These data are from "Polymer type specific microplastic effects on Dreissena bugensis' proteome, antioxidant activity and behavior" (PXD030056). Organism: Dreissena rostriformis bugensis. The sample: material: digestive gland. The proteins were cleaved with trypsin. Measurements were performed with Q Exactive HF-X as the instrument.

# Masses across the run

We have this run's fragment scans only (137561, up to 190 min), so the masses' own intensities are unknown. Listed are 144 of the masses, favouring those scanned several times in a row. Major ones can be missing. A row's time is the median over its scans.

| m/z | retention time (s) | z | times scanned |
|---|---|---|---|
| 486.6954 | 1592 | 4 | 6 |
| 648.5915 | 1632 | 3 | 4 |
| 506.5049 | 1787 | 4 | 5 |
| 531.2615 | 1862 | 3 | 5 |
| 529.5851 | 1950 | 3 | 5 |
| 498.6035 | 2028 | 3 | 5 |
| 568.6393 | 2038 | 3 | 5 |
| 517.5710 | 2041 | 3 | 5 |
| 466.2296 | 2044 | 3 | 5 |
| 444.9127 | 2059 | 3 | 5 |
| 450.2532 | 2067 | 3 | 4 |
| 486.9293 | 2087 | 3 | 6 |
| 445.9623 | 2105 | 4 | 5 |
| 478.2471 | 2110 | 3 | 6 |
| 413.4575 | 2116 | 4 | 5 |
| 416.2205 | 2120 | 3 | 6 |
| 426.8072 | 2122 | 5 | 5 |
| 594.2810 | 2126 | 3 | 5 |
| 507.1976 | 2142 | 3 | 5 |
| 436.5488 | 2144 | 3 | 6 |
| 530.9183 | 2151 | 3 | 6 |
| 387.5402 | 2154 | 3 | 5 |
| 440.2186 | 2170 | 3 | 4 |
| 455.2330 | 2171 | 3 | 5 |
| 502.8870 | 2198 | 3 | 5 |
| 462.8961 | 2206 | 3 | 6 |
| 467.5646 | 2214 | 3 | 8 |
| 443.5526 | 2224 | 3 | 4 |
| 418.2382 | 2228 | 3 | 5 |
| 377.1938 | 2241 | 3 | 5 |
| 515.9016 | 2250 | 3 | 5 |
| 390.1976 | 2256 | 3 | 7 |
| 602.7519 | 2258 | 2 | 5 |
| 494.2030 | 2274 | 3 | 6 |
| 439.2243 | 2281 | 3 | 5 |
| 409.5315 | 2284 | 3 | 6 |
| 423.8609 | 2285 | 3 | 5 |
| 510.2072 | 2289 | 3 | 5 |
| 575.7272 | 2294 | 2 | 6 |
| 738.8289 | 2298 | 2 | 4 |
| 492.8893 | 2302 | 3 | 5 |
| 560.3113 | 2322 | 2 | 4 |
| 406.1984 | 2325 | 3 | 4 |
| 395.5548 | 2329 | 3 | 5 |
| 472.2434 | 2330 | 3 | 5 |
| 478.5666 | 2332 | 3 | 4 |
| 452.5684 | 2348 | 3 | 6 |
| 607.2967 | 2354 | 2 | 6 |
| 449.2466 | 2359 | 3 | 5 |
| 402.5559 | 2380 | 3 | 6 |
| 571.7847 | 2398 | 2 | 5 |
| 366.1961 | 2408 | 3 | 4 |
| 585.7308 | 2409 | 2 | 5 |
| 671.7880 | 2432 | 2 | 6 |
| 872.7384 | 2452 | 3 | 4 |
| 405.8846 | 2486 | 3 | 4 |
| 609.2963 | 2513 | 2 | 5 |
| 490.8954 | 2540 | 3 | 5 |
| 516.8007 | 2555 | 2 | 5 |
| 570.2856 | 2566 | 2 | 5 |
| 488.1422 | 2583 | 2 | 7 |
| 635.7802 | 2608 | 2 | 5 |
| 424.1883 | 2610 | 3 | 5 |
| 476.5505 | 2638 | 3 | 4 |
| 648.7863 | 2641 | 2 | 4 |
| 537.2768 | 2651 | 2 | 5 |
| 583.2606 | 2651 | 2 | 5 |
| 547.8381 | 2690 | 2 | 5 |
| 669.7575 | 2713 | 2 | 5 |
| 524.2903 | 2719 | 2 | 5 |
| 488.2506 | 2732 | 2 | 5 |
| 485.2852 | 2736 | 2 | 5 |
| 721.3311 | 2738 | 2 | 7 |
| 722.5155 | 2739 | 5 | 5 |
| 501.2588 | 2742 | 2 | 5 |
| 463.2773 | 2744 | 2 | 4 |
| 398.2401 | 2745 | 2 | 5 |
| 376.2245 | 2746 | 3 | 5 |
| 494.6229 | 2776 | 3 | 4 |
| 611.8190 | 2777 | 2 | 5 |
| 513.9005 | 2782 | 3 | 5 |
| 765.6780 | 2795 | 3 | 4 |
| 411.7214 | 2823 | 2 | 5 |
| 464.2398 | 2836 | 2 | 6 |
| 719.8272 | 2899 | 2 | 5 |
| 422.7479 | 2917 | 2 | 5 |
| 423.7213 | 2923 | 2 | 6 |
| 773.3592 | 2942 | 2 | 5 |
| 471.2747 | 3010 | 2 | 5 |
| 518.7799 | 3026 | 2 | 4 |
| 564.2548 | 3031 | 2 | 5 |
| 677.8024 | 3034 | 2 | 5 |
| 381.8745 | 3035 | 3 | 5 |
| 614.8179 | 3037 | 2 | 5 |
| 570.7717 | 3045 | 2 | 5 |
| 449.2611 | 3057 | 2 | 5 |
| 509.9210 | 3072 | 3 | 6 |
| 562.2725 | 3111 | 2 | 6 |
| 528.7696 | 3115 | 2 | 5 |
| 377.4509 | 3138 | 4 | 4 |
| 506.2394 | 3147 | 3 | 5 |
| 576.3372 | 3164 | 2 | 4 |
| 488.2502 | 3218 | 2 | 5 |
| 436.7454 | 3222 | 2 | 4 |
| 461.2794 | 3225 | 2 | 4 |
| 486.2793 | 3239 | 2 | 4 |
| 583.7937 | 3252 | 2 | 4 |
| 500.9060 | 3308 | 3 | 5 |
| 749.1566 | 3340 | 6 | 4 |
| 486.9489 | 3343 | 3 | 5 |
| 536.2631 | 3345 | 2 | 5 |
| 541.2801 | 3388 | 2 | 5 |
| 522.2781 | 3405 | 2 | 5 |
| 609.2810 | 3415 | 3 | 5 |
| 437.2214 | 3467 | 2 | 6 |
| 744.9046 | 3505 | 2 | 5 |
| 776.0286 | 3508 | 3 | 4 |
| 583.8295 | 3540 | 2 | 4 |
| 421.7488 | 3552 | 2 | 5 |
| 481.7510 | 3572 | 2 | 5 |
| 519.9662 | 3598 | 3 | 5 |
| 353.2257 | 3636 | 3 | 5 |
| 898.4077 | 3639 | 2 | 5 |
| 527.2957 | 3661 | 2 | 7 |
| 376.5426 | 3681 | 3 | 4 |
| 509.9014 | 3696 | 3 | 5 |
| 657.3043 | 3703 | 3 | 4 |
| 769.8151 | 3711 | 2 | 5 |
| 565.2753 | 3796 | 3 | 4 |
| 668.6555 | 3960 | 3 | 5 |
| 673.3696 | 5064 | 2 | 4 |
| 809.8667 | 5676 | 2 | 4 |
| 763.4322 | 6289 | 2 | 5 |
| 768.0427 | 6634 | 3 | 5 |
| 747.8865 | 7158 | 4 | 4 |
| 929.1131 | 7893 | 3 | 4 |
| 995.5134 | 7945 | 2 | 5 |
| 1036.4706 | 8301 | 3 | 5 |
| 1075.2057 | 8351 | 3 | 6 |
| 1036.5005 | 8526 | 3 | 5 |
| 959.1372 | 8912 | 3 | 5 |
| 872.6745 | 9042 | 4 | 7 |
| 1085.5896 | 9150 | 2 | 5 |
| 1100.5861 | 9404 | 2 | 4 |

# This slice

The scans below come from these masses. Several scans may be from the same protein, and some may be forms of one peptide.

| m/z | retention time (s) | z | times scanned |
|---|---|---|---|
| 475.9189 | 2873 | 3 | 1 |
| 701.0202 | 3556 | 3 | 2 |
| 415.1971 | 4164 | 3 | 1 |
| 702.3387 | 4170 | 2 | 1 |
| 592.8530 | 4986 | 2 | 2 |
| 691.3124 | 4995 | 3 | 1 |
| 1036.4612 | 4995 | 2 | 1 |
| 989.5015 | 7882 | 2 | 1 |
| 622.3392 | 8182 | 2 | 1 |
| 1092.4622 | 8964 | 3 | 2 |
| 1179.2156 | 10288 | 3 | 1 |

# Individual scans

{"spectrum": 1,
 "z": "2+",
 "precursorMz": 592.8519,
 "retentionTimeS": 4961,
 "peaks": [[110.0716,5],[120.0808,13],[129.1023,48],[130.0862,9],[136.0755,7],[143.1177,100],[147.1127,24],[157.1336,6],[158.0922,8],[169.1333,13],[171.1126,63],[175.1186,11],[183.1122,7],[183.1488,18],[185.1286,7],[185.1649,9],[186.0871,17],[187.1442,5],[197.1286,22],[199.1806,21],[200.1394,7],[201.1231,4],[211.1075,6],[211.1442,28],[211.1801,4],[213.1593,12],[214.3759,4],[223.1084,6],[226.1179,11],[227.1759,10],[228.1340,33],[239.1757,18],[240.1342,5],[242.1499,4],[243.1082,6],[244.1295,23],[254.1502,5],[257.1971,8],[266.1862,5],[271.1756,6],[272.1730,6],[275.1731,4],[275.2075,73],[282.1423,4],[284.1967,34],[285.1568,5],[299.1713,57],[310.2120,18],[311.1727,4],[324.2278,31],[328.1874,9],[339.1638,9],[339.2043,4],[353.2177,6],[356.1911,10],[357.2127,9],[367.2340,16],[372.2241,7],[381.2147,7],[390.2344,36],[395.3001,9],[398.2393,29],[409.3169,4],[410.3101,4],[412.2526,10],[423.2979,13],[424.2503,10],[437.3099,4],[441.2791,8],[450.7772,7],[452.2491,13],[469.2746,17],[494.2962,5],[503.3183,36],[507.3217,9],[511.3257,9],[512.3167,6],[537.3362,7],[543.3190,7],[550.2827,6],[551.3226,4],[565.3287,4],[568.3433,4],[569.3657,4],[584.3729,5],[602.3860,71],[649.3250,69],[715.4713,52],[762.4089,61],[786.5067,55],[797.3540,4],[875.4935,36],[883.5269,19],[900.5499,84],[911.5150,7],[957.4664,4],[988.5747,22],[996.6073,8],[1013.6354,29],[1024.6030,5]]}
Fragment annotation: 175.1186: y1 | 649.3250: y7 | 762.4089: y8 | 875.4935: y9 | 988.5747: y10 | 543.3190: y11²⁺ | 197.1286: b2 | 310.2120: b3 | 423.2979: b4 | 158.0922: y1-NH3 | 169.1333: a2 | 395.3001: a4
Best match: VPLLIGGATTSR
Confidence in the match: 0.99
Source protein: methionine synthase (DPMN_096571, A0A9D4L8L3, Dreissena polymorpha)
Looks chimeric with: GLLNAIVIDKK, charge 2, m/z 592.37; its peaks: 147.1127: y1 | 171.1126: b2 | 275.2075: y2 | 284.1967: b3 | 390.2344: y3 | 398.2393: b4 | 469.2746: b5 | 503.3183: y4 | 602.3860: y5 | 715.4713: y6 | 786.5067: y7 | 900.5499: y8 | 1013.6354: y9

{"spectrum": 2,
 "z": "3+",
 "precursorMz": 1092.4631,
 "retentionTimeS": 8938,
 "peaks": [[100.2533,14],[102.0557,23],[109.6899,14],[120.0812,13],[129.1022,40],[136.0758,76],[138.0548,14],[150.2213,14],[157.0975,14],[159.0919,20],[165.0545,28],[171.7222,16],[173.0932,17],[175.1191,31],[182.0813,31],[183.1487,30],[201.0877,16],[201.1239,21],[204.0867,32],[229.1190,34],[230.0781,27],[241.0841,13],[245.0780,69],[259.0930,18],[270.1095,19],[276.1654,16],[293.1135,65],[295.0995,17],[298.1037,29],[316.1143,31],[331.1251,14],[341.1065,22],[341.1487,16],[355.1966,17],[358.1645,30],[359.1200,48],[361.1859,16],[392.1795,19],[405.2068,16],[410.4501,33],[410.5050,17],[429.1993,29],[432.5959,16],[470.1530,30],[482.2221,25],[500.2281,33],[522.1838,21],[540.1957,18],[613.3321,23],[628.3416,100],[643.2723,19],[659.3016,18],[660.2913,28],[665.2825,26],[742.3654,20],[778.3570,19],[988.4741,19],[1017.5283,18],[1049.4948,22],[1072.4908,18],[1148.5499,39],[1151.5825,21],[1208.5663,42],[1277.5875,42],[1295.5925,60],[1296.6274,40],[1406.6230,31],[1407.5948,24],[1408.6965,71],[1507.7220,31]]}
Fragment annotation: 182.0813: y1 | 540.1957: y5 | 245.0780: b2 | 358.1645: b3 | 429.1993: b4 | 742.3654: b7 | 1148.5499: b10 | 1277.5875: b11 | 1406.6230: b12 | 293.1135: y2-H2O | 522.1838: y5-H2O | 482.2221: b5-H2O | 102.0557: a1 | 230.0781: GGD internal | 298.1037: EGE-H2O internal | 316.1143: EGE internal | 359.1200: EGGD internal | 136.0758: Y immonium
Best match: EDLAALEKDYEEVGVDSVEGEAEEEGGDEY
Confidence in the match: 0.90
Source protein: Tubulin alpha chain (DPMN_067862, A0A9D3YY32, Dreissena polymorpha)

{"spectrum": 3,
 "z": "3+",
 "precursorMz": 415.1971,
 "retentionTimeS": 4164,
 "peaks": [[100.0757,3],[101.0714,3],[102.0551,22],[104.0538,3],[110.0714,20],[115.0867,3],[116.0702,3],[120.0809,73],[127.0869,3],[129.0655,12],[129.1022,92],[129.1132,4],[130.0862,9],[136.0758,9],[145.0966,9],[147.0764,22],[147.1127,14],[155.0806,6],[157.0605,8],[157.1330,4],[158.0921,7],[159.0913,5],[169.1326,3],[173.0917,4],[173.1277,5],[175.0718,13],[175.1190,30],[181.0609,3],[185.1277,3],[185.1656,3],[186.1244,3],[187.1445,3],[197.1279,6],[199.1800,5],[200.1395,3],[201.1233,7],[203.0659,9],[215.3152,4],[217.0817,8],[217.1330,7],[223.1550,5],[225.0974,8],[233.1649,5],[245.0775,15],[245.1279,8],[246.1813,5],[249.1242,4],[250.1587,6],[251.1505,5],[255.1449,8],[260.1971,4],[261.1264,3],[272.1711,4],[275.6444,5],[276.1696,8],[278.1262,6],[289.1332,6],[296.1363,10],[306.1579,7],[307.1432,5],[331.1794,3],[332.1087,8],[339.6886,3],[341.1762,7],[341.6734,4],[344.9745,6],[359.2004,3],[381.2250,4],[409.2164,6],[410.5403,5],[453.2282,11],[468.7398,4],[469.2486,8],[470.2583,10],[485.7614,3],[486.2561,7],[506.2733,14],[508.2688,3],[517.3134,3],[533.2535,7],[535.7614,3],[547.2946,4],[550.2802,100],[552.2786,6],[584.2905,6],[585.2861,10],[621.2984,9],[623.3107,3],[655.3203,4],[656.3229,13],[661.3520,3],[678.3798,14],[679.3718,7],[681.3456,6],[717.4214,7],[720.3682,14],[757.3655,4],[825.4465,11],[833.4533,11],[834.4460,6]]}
Fragment annotation: 175.1190: y1 | 306.1579: y2 | 453.2282: y3 | 550.2802: y4 | 275.6444: y4²⁺ | 678.3798: y5 | 339.6886: y5²⁺ | 825.4465: y6 | 175.0718: b2 | 158.0921: y1-NH3 | 289.1332: y2-NH3 | 533.2535: y4-NH3 | 661.3520: y5-NH3 | 331.1794: y5-NH3²⁺ | 468.7398: y7-H2O²⁺ | 157.0605: b2-H2O | 147.0764: a2 | 332.1087: SDE internal | 102.0551: E immonium | 104.0538: M immonium | 120.0809: F immonium | 129.1132: R immonium
Best match: SSDEFKPFMR
Confidence in the match: 0.99
Source protein: Protein RER1 (DPMN_123157, A0A9D4JSR7, Dreissena polymorpha)

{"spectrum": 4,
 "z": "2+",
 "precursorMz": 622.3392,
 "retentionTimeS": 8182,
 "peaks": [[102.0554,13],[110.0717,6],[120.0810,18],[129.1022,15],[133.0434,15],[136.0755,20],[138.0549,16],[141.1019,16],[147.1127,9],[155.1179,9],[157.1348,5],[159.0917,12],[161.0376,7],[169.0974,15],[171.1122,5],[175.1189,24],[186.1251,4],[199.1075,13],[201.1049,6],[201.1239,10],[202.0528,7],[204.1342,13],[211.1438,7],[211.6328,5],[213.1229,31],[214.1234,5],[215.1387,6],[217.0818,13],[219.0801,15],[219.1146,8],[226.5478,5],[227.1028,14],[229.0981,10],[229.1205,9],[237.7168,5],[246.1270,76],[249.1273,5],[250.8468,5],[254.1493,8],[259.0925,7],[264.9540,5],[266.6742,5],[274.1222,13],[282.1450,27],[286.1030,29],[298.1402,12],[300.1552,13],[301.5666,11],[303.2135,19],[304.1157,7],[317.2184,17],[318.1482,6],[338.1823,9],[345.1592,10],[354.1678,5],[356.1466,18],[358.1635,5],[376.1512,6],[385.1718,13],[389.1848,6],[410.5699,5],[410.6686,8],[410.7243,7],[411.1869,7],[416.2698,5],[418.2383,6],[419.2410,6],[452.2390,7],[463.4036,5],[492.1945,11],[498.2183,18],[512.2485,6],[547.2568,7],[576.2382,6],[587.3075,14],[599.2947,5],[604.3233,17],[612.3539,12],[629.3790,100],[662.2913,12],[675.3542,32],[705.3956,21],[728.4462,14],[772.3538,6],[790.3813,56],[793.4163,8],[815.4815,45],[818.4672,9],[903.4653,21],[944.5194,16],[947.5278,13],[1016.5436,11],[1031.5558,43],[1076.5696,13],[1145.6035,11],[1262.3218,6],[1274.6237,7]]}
Fragment annotation: 175.1189: y1 | 419.2410: y3 | 629.3790: y5 | 728.4462: y6 | 815.4815: y7 | 944.5194: y8 | 1031.5558: y9 | 213.1229: b2 | 300.1552: b3 | 612.3539: y5-NH3 | 282.1450: b3-H2O | 411.1869: b4-H2O | 498.2183: b5-H2O | 286.1030: SES-H2O internal | 304.1157: SES internal | 102.0554: E immonium
Best match: (ac)-AVSESVPLLMR
Confidence in the match: 0.99
Source protein: 3'(2'),5'-bisphosphate nucleotidase 1 (DPMN_095402, A0A9D4L9D6, Dreissena polymorpha)

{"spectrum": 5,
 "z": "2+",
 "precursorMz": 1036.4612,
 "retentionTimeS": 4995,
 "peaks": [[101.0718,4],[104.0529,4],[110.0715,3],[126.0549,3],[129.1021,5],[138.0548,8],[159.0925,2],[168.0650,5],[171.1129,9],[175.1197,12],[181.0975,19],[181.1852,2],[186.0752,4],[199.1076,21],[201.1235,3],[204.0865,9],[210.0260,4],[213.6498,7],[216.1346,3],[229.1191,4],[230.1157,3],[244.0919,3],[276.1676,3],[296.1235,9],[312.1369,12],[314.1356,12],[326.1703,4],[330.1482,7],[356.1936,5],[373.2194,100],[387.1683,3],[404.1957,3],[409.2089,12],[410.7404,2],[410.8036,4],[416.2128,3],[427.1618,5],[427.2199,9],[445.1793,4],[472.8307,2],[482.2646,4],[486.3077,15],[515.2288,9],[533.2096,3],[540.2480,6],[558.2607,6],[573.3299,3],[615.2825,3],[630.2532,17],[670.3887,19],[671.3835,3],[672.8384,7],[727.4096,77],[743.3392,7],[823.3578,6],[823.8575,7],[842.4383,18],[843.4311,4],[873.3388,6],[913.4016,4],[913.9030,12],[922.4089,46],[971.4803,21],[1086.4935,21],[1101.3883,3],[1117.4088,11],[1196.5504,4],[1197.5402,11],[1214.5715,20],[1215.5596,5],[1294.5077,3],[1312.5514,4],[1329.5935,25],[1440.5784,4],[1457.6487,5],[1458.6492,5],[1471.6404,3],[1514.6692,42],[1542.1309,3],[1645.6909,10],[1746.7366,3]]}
Fragment annotation: 175.1197: y1 | 276.1676: y2 | 373.2194: y3 | 486.3077: y4 | 573.3299: y5 | 670.3887: y6 | 727.4096: y7 | 842.4383: y8 | 971.4803: y9 | 1086.4935: y10 | 1214.5715: y11 | 1329.5935: y12 | 1457.6487: y13 | 1514.6692: y14 | 1645.6909: y15 | 823.3578: y15²⁺ | 1746.7366: y16 | 922.4089: y17²⁺ | 229.1191: b2 | 326.1703: b3 | 427.2199: b4 | 558.2607: b5 | 615.2825: b6 | 743.3392: b7 | 356.1936: y3-NH3 | 1196.5504: y11-H2O | 1197.5402: y11-NH3 | 1312.5514: y12-NH3 | 913.4016: y17-H2O²⁺ | 913.9030: y17-NH3²⁺ | 409.2089: b4-H2O | 540.2480: b5-H2O | 201.1235: a2 | 171.1129: PT-CO internal | 181.0975: PT-H2O internal | 199.1076: PT internal | 244.0919: QD internal | 296.1235: DPT-H2O internal | 312.1369: PTM-H2O internal | 314.1356: DPT internal | 330.1482: PTM internal | 387.1683: PTMG internal | 515.2288: PTMGQ internal | 630.2532: PTMGQD internal | 101.0718: Q immonium | 104.0529: M immonium | 823.8575: y15²⁺ 13C | 1458.6492: y13 13C
Best match: IDPTMGQDQDEDGPSLPTR
Confidence in the match: 0.99
Source protein: Protein RER1 (DPMN_123157, A0A9D4JSR7, Dreissena polymorpha)

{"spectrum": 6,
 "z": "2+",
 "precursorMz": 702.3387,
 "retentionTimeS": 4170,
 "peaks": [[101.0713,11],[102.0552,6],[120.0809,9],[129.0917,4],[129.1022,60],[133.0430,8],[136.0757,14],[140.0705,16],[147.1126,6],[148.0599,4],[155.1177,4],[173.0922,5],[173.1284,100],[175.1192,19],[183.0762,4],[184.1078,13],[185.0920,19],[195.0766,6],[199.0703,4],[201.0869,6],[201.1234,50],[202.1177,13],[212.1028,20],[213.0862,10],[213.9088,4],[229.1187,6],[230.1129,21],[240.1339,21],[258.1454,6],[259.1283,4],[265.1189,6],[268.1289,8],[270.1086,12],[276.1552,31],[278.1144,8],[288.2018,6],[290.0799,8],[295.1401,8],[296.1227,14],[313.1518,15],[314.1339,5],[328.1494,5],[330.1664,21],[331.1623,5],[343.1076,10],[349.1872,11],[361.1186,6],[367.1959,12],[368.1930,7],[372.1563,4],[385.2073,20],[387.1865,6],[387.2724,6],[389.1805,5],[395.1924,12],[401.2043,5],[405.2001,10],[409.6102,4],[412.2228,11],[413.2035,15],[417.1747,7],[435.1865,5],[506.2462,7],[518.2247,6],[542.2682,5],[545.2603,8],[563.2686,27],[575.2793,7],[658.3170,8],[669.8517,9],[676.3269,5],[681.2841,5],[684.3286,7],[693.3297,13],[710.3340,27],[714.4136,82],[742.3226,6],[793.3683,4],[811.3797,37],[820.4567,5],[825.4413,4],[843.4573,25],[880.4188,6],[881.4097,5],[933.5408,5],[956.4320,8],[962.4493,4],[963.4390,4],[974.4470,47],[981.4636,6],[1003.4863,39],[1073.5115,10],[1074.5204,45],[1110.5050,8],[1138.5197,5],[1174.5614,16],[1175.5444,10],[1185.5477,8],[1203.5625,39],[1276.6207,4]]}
Fragment annotation: 175.1192: y1 | 288.2018: y2 | 387.2724: y3 | 714.4136: y6 | 843.4573: y7 | 1003.4863: y8 | 1074.5204: y9 | 1203.5625: y10 | 201.1234: b2 | 330.1664: b3 | 401.2043: b4 | 825.4413: y7-H2O | 1185.5477: y10-H2O | 173.1284: a2 | 328.1494: EPT internal | 343.1076: EAC(cam)-H2O internal | 361.1186: EAC(cam) internal | 102.0552: E immonium | 133.0430: C(cam) immonium
Best match: TVEAC(cam)EPTEVLR
Confidence in the match: 0.90
Source protein: 3'(2'),5'-bisphosphate nucleotidase 1 (DPMN_095402, A0A9D4L9D6, Dreissena polymorpha)

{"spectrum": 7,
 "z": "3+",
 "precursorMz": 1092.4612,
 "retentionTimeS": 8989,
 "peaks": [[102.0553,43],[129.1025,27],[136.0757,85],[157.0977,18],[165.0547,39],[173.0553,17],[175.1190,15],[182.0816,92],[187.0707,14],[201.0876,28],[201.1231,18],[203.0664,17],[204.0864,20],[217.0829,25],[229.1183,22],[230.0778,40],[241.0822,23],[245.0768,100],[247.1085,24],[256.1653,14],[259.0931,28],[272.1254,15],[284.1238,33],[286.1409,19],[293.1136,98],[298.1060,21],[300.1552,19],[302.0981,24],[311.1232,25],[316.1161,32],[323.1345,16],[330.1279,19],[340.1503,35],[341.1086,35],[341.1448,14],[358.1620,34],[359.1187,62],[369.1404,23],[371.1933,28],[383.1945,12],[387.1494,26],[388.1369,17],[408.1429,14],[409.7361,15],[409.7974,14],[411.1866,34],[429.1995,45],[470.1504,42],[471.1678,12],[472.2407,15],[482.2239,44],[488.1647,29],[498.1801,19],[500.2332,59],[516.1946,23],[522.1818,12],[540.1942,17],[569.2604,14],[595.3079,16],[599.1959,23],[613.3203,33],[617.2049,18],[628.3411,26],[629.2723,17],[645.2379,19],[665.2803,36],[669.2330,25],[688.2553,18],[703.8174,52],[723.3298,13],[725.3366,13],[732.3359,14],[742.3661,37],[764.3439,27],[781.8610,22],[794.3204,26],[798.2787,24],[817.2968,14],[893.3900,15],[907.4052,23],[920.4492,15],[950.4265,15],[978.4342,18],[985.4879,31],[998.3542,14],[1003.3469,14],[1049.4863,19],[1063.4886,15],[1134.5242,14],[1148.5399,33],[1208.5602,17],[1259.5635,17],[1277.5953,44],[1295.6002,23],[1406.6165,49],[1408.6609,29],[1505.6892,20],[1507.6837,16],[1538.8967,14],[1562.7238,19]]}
Same precursor as scan 2. Recurring here: scan 2's b3, b4, b7, b10, b11, b12, y1 and y5.
Fragment annotation: 182.0816: y1 | 311.1232: y2 | 540.1942: y5 | 669.2330: y6 | 798.2787: y7 | 998.3542: y9 | 245.0768: b2 | 358.1620: b3 | 429.1995: b4 | 500.2332: b5 | 613.3203: b6 | 742.3661: b7 | 985.4879: b9 | 1148.5399: b10 | 1277.5953: b11 | 1406.6165: b12 | 703.8174: b12²⁺ | 1505.6892: b13 | 1562.7238: b14 | 781.8610: b14²⁺ | 293.1136: y2-H2O | 408.1429: y3-H2O | 522.1818: y5-H2O | 340.1503: b3-H2O | 411.1866: b4-H2O | 482.2239: b5-H2O | 595.3079: b6-H2O | 1259.5635: b11-H2O | 102.0553: a1 | 217.0829: a2 | 472.2407: a5 | 129.1025: VG-CO internal | 157.0977: VG internal | 173.0553: GD internal | 187.0707: EG internal | 201.0876: EA internal | 201.1231: DL-CO internal | 203.0664: DS internal | 229.1183: DL internal | 230.0778: GGD internal | 241.0822: EE-H2O internal | 256.1653: LAA internal | 259.0931: EE internal | 272.1254: GVD internal | 286.1409: EVG internal | 298.1060: EGE-H2O internal | 300.1552: DLA internal | 302.0981: GDE internal | 316.1161: EGE internal | 330.1279: EAE internal | 359.1187: EGGD internal | 371.1933: DLAA internal | 387.1494: EGEA internal | 388.1369: EEE internal | 136.0757: Y immonium
Best match: EDLAALEKDYEEVGVDSVEGEAEEEGGDEY
Confidence in the match: 0.99
Source protein: Tubulin alpha chain (DPMN_067862, A0A9D3YY32, Dreissena polymorpha)

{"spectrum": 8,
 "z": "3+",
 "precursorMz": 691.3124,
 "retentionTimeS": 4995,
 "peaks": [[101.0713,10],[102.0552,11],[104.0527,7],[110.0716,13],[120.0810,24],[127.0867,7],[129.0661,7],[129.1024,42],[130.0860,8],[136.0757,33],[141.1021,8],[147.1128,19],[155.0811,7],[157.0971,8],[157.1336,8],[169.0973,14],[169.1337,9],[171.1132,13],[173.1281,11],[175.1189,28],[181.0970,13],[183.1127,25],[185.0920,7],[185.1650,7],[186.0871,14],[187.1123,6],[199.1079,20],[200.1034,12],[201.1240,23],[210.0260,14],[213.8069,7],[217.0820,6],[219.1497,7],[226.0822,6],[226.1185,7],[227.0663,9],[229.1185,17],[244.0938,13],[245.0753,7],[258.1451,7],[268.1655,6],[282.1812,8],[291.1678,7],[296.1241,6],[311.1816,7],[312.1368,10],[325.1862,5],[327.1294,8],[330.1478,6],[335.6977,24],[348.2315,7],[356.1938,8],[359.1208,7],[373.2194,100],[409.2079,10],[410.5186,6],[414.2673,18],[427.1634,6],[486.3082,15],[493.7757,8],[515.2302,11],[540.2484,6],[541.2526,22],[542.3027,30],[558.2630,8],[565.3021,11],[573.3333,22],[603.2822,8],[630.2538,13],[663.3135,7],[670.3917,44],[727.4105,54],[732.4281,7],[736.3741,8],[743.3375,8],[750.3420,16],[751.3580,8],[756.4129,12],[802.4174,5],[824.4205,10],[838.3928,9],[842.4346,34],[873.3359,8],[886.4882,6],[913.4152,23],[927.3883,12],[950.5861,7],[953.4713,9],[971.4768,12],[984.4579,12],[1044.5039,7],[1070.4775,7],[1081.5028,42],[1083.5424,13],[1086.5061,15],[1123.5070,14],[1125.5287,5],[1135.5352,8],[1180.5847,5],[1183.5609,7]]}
Same neutral mass as scan 5, at another charge and at about the same time. The peaks in common include that scan's y3, y4, y5, y6, y7, y8, y9 and y10.
Fragment annotation: 175.1189: y1 | 373.2194: y3 | 187.1123: y3²⁺ | 486.3082: y4 | 573.3333: y5 | 670.3917: y6 | 335.6977: y6²⁺ | 727.4105: y7 | 842.4346: y8 | 971.4768: y9 | 1086.5061: y10 | 229.1185: b2 | 558.2630: b5 | 743.3375: b7 | 356.1938: y3-NH3 | 824.4205: y8-H2O | 953.4713: y9-H2O | 913.4152: y17-H2O²⁺ | 409.2079: b4-H2O | 540.2484: b5-H2O | 201.1240: a2 | 312.1368: PTM-H2O internal | 330.1478: PTM internal | 359.1208: DQD internal | 515.2302: PTMGQ internal | 630.2538: PTMGQD internal | 101.0713: Q immonium | 102.0552: E immonium | 104.0527: M immonium
Best match: IDPTMGQDQDEDGPSLPTR
Confidence in the match: 0.99
Source protein: Protein RER1 (DPMN_123157, A0A9D4JSR7, Dreissena polymorpha)

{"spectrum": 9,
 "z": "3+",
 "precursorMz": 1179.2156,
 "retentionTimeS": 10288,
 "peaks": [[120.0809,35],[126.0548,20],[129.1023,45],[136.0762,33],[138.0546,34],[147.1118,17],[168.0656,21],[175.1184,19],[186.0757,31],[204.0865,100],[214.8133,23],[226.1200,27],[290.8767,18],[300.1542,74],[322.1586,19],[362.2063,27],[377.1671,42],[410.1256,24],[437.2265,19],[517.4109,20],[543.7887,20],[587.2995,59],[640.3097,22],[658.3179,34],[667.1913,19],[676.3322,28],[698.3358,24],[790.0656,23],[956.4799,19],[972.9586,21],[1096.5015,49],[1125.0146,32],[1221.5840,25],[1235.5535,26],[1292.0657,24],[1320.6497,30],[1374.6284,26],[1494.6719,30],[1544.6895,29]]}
Fragment annotation: none
Best match: none found

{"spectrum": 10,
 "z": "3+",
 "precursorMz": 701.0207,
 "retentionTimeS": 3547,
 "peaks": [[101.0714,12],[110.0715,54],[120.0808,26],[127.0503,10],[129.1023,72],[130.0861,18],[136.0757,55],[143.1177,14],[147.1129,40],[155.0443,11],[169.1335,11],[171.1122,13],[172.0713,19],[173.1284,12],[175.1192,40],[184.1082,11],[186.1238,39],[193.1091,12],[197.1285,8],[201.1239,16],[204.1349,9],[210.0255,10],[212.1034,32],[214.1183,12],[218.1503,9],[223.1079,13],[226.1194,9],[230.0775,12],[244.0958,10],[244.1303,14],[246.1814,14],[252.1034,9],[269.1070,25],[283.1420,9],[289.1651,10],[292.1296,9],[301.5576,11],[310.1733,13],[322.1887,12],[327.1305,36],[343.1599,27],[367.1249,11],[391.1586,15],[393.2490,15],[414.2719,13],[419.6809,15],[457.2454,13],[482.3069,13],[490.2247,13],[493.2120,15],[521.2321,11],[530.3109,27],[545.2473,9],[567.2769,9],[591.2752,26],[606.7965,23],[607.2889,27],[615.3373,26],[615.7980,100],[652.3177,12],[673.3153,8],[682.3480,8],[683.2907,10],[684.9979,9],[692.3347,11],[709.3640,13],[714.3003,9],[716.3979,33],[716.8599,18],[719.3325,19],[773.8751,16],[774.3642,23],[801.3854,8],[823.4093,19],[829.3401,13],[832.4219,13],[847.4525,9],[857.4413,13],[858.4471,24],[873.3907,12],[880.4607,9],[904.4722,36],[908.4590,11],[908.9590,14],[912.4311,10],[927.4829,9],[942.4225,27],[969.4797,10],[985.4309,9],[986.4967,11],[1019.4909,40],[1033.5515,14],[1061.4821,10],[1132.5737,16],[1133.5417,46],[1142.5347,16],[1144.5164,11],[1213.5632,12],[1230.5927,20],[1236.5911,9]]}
Fragment annotation: 175.1192: y1 | 490.2247: y4 | 591.2752: y5 | 719.3325: y6 | 832.4219: y7 | 1061.4821: y9 | 652.3177: y12²⁺ | 773.8751: y14²⁺ | 823.4093: y15²⁺ | 908.4590: y17²⁺ | 343.1599: b4 | 155.0443: b2-H2O | 101.0714: Q immonium | 908.9590: y17²⁺ 13C
Best match: GDLGIVDKGGKNDLQTEADR
Confidence in the match: 0.90
Source protein: 3'(2'),5'-bisphosphate nucleotidase 1 (DPMN_095402, A0A9D4L9D6, Dreissena polymorpha)
Looks chimeric with: GNPNDGMSVHFVK, charge 2, m/z 701.33; its peaks: 147.1129: y1 | 172.0713: b2 | 246.1814: y2 | 393.2490: y3 | 530.3109: y4 | 847.4525: y7 | 904.4722: y8 | 1019.4909: y9 | 1133.5417: y10 | 1230.5927: y11

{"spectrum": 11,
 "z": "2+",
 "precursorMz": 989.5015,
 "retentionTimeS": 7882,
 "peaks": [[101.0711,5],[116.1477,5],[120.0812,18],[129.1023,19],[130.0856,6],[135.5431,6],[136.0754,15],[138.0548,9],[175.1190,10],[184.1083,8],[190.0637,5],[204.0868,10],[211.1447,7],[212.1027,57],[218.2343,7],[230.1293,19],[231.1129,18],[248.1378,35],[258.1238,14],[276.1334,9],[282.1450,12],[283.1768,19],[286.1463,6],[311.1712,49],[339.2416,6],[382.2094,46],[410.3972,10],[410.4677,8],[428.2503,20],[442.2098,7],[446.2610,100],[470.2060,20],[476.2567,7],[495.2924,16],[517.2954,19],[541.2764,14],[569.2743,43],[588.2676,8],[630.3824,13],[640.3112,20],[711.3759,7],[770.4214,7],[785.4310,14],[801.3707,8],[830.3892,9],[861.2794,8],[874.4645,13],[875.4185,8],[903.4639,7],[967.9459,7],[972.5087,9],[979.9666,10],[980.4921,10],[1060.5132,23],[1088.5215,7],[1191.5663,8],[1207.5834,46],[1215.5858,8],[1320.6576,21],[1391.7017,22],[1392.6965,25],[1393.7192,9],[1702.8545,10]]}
Fragment annotation: 446.2610: y4 | 517.2954: y5 | 630.3824: y6 | 1060.5132: y10 | 1207.5834: y11 | 1320.6576: y12 | 1391.7017: y13 | 276.1334: b2 | 770.4214: b7 | 129.1023: y1-H2O | 130.0856: y1-NH3 | 428.2503: y4-H2O | 258.1238: b2-H2O | 470.2060: b4-NH3 | 569.2743: b5-NH3 | 640.3112: b6-NH3 | 101.0711: a1 | 248.1378: a2 | 980.4921: precursor-NH3²⁺ | 184.1083: PN-CO internal | 212.1027: PN internal | 311.1712: PNV internal | 382.2094: PNVA internal | 495.2924: PNVAI internal | 120.0812: F immonium | 1392.6965: y13 13C
Best match: QFPNVAIFGEEDLAPTTK at M+1
Confidence in the match: 0.98
Source protein: 3'(2'),5'-bisphosphate nucleotidase 1 (DPMN_095402, A0A9D4L9D6, Dreissena polymorpha)

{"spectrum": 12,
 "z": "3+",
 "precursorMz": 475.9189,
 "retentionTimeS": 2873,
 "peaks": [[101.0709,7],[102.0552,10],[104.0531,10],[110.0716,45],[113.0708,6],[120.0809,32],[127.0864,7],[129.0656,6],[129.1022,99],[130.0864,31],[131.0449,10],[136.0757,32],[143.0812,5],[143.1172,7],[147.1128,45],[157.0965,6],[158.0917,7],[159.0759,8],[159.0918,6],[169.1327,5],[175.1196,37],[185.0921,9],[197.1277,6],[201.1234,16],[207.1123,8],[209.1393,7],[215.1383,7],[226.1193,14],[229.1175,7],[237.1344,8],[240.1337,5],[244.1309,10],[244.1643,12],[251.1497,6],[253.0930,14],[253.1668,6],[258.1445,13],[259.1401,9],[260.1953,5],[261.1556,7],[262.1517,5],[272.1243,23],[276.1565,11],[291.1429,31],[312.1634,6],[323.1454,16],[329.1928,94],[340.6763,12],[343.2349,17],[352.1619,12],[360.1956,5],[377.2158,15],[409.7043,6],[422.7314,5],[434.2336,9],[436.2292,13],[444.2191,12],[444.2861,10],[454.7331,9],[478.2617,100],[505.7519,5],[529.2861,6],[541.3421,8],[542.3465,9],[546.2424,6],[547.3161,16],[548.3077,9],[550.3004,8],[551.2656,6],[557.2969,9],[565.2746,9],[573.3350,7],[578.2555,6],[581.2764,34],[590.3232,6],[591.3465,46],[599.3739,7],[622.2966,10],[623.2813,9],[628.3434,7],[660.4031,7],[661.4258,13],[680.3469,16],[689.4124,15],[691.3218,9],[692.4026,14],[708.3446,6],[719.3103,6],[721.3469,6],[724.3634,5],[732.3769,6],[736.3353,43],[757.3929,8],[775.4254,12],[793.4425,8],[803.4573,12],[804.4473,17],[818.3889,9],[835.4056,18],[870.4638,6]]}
Fragment annotation: 175.1196: y1 | 377.2158: y3 | 478.2617: y4 | 591.3465: y5 | 804.4473: y7 | 323.1454: b3 | 436.2292: b4 | 565.2746: b5 | 622.2966: b6 | 736.3353: b7 | 835.4056: b8 | 259.1401: y2-NH3 | 573.3350: y5-H2O | 422.7314: y8-NH3²⁺ | 719.3103: b7-NH3 | 818.3889: b8-NH3 | 158.0917: a2 | 708.3446: a7 | 102.0552: E immonium | 110.0716: H immonium
Best match: NAHLEGNVITTTR
Confidence in the match: 0.99
Source protein: 3'(2'),5'-bisphosphate nucleotidase 1 (DPMN_095402, A0A9D4L9D6, Dreissena polymorpha)

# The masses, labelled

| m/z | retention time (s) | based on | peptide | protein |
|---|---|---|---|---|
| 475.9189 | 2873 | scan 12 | NAHLEGNVITTTR | 3'(2'),5'-bisphosphate nucleotidase 1 (A0A9D4L9D6) |
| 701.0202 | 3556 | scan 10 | GDLGIVDKGGKNDLQTEADR | 3'(2'),5'-bisphosphate nucleotidase 1 (A0A9D4L9D6) |
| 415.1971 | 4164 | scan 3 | SSDEFKPFMR | Protein RER1 (A0A9D4JSR7) |
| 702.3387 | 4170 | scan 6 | TVEAC(cam)EPTEVLR | 3'(2'),5'-bisphosphate nucleotidase 1 (A0A9D4L9D6) |
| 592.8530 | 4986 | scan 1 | VPLLIGGATTSR | methionine synthase (A0A9D4L8L3) |
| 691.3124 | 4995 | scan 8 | IDPTMGQDQDEDGPSLPTR | Protein RER1 (A0A9D4JSR7) |
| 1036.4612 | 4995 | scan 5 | IDPTMGQDQDEDGPSLPTR | Protein RER1 (A0A9D4JSR7) |
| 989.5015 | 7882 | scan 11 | QFPNVAIFGEEDLAPTTK at M+1 | 3'(2'),5'-bisphosphate nucleotidase 1 (A0A9D4L9D6) |
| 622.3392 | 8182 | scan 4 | (ac)-AVSESVPLLMR | 3'(2'),5'-bisphosphate nucleotidase 1 (A0A9D4L9D6) |
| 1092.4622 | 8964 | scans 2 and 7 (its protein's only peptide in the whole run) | EDLAALEKDYEEVGVDSVEGEAEEEGGDEY | Tubulin alpha chain (A0A9D3YY32) (rests on one peptide) |
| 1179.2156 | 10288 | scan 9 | unlabelled | - |

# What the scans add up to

- Scans 3, 5 and 8: 2 peptides of Protein RER1 (DPMN_123157, A0A9D4JSR7, Dreissena polymorpha). These scans cover residues 82-110 of its 193 residues.
- Scans 4, 6, 10, 11 and 12: 5 peptides of 3'(2'),5'-bisphosphate nucleotidase 1 (DPMN_095402, A0A9D4L9D6, Dreissena polymorpha). These scans cover residues 2-12, 35-54, 67-84, 186-198 and 208-219 of its 372 residues.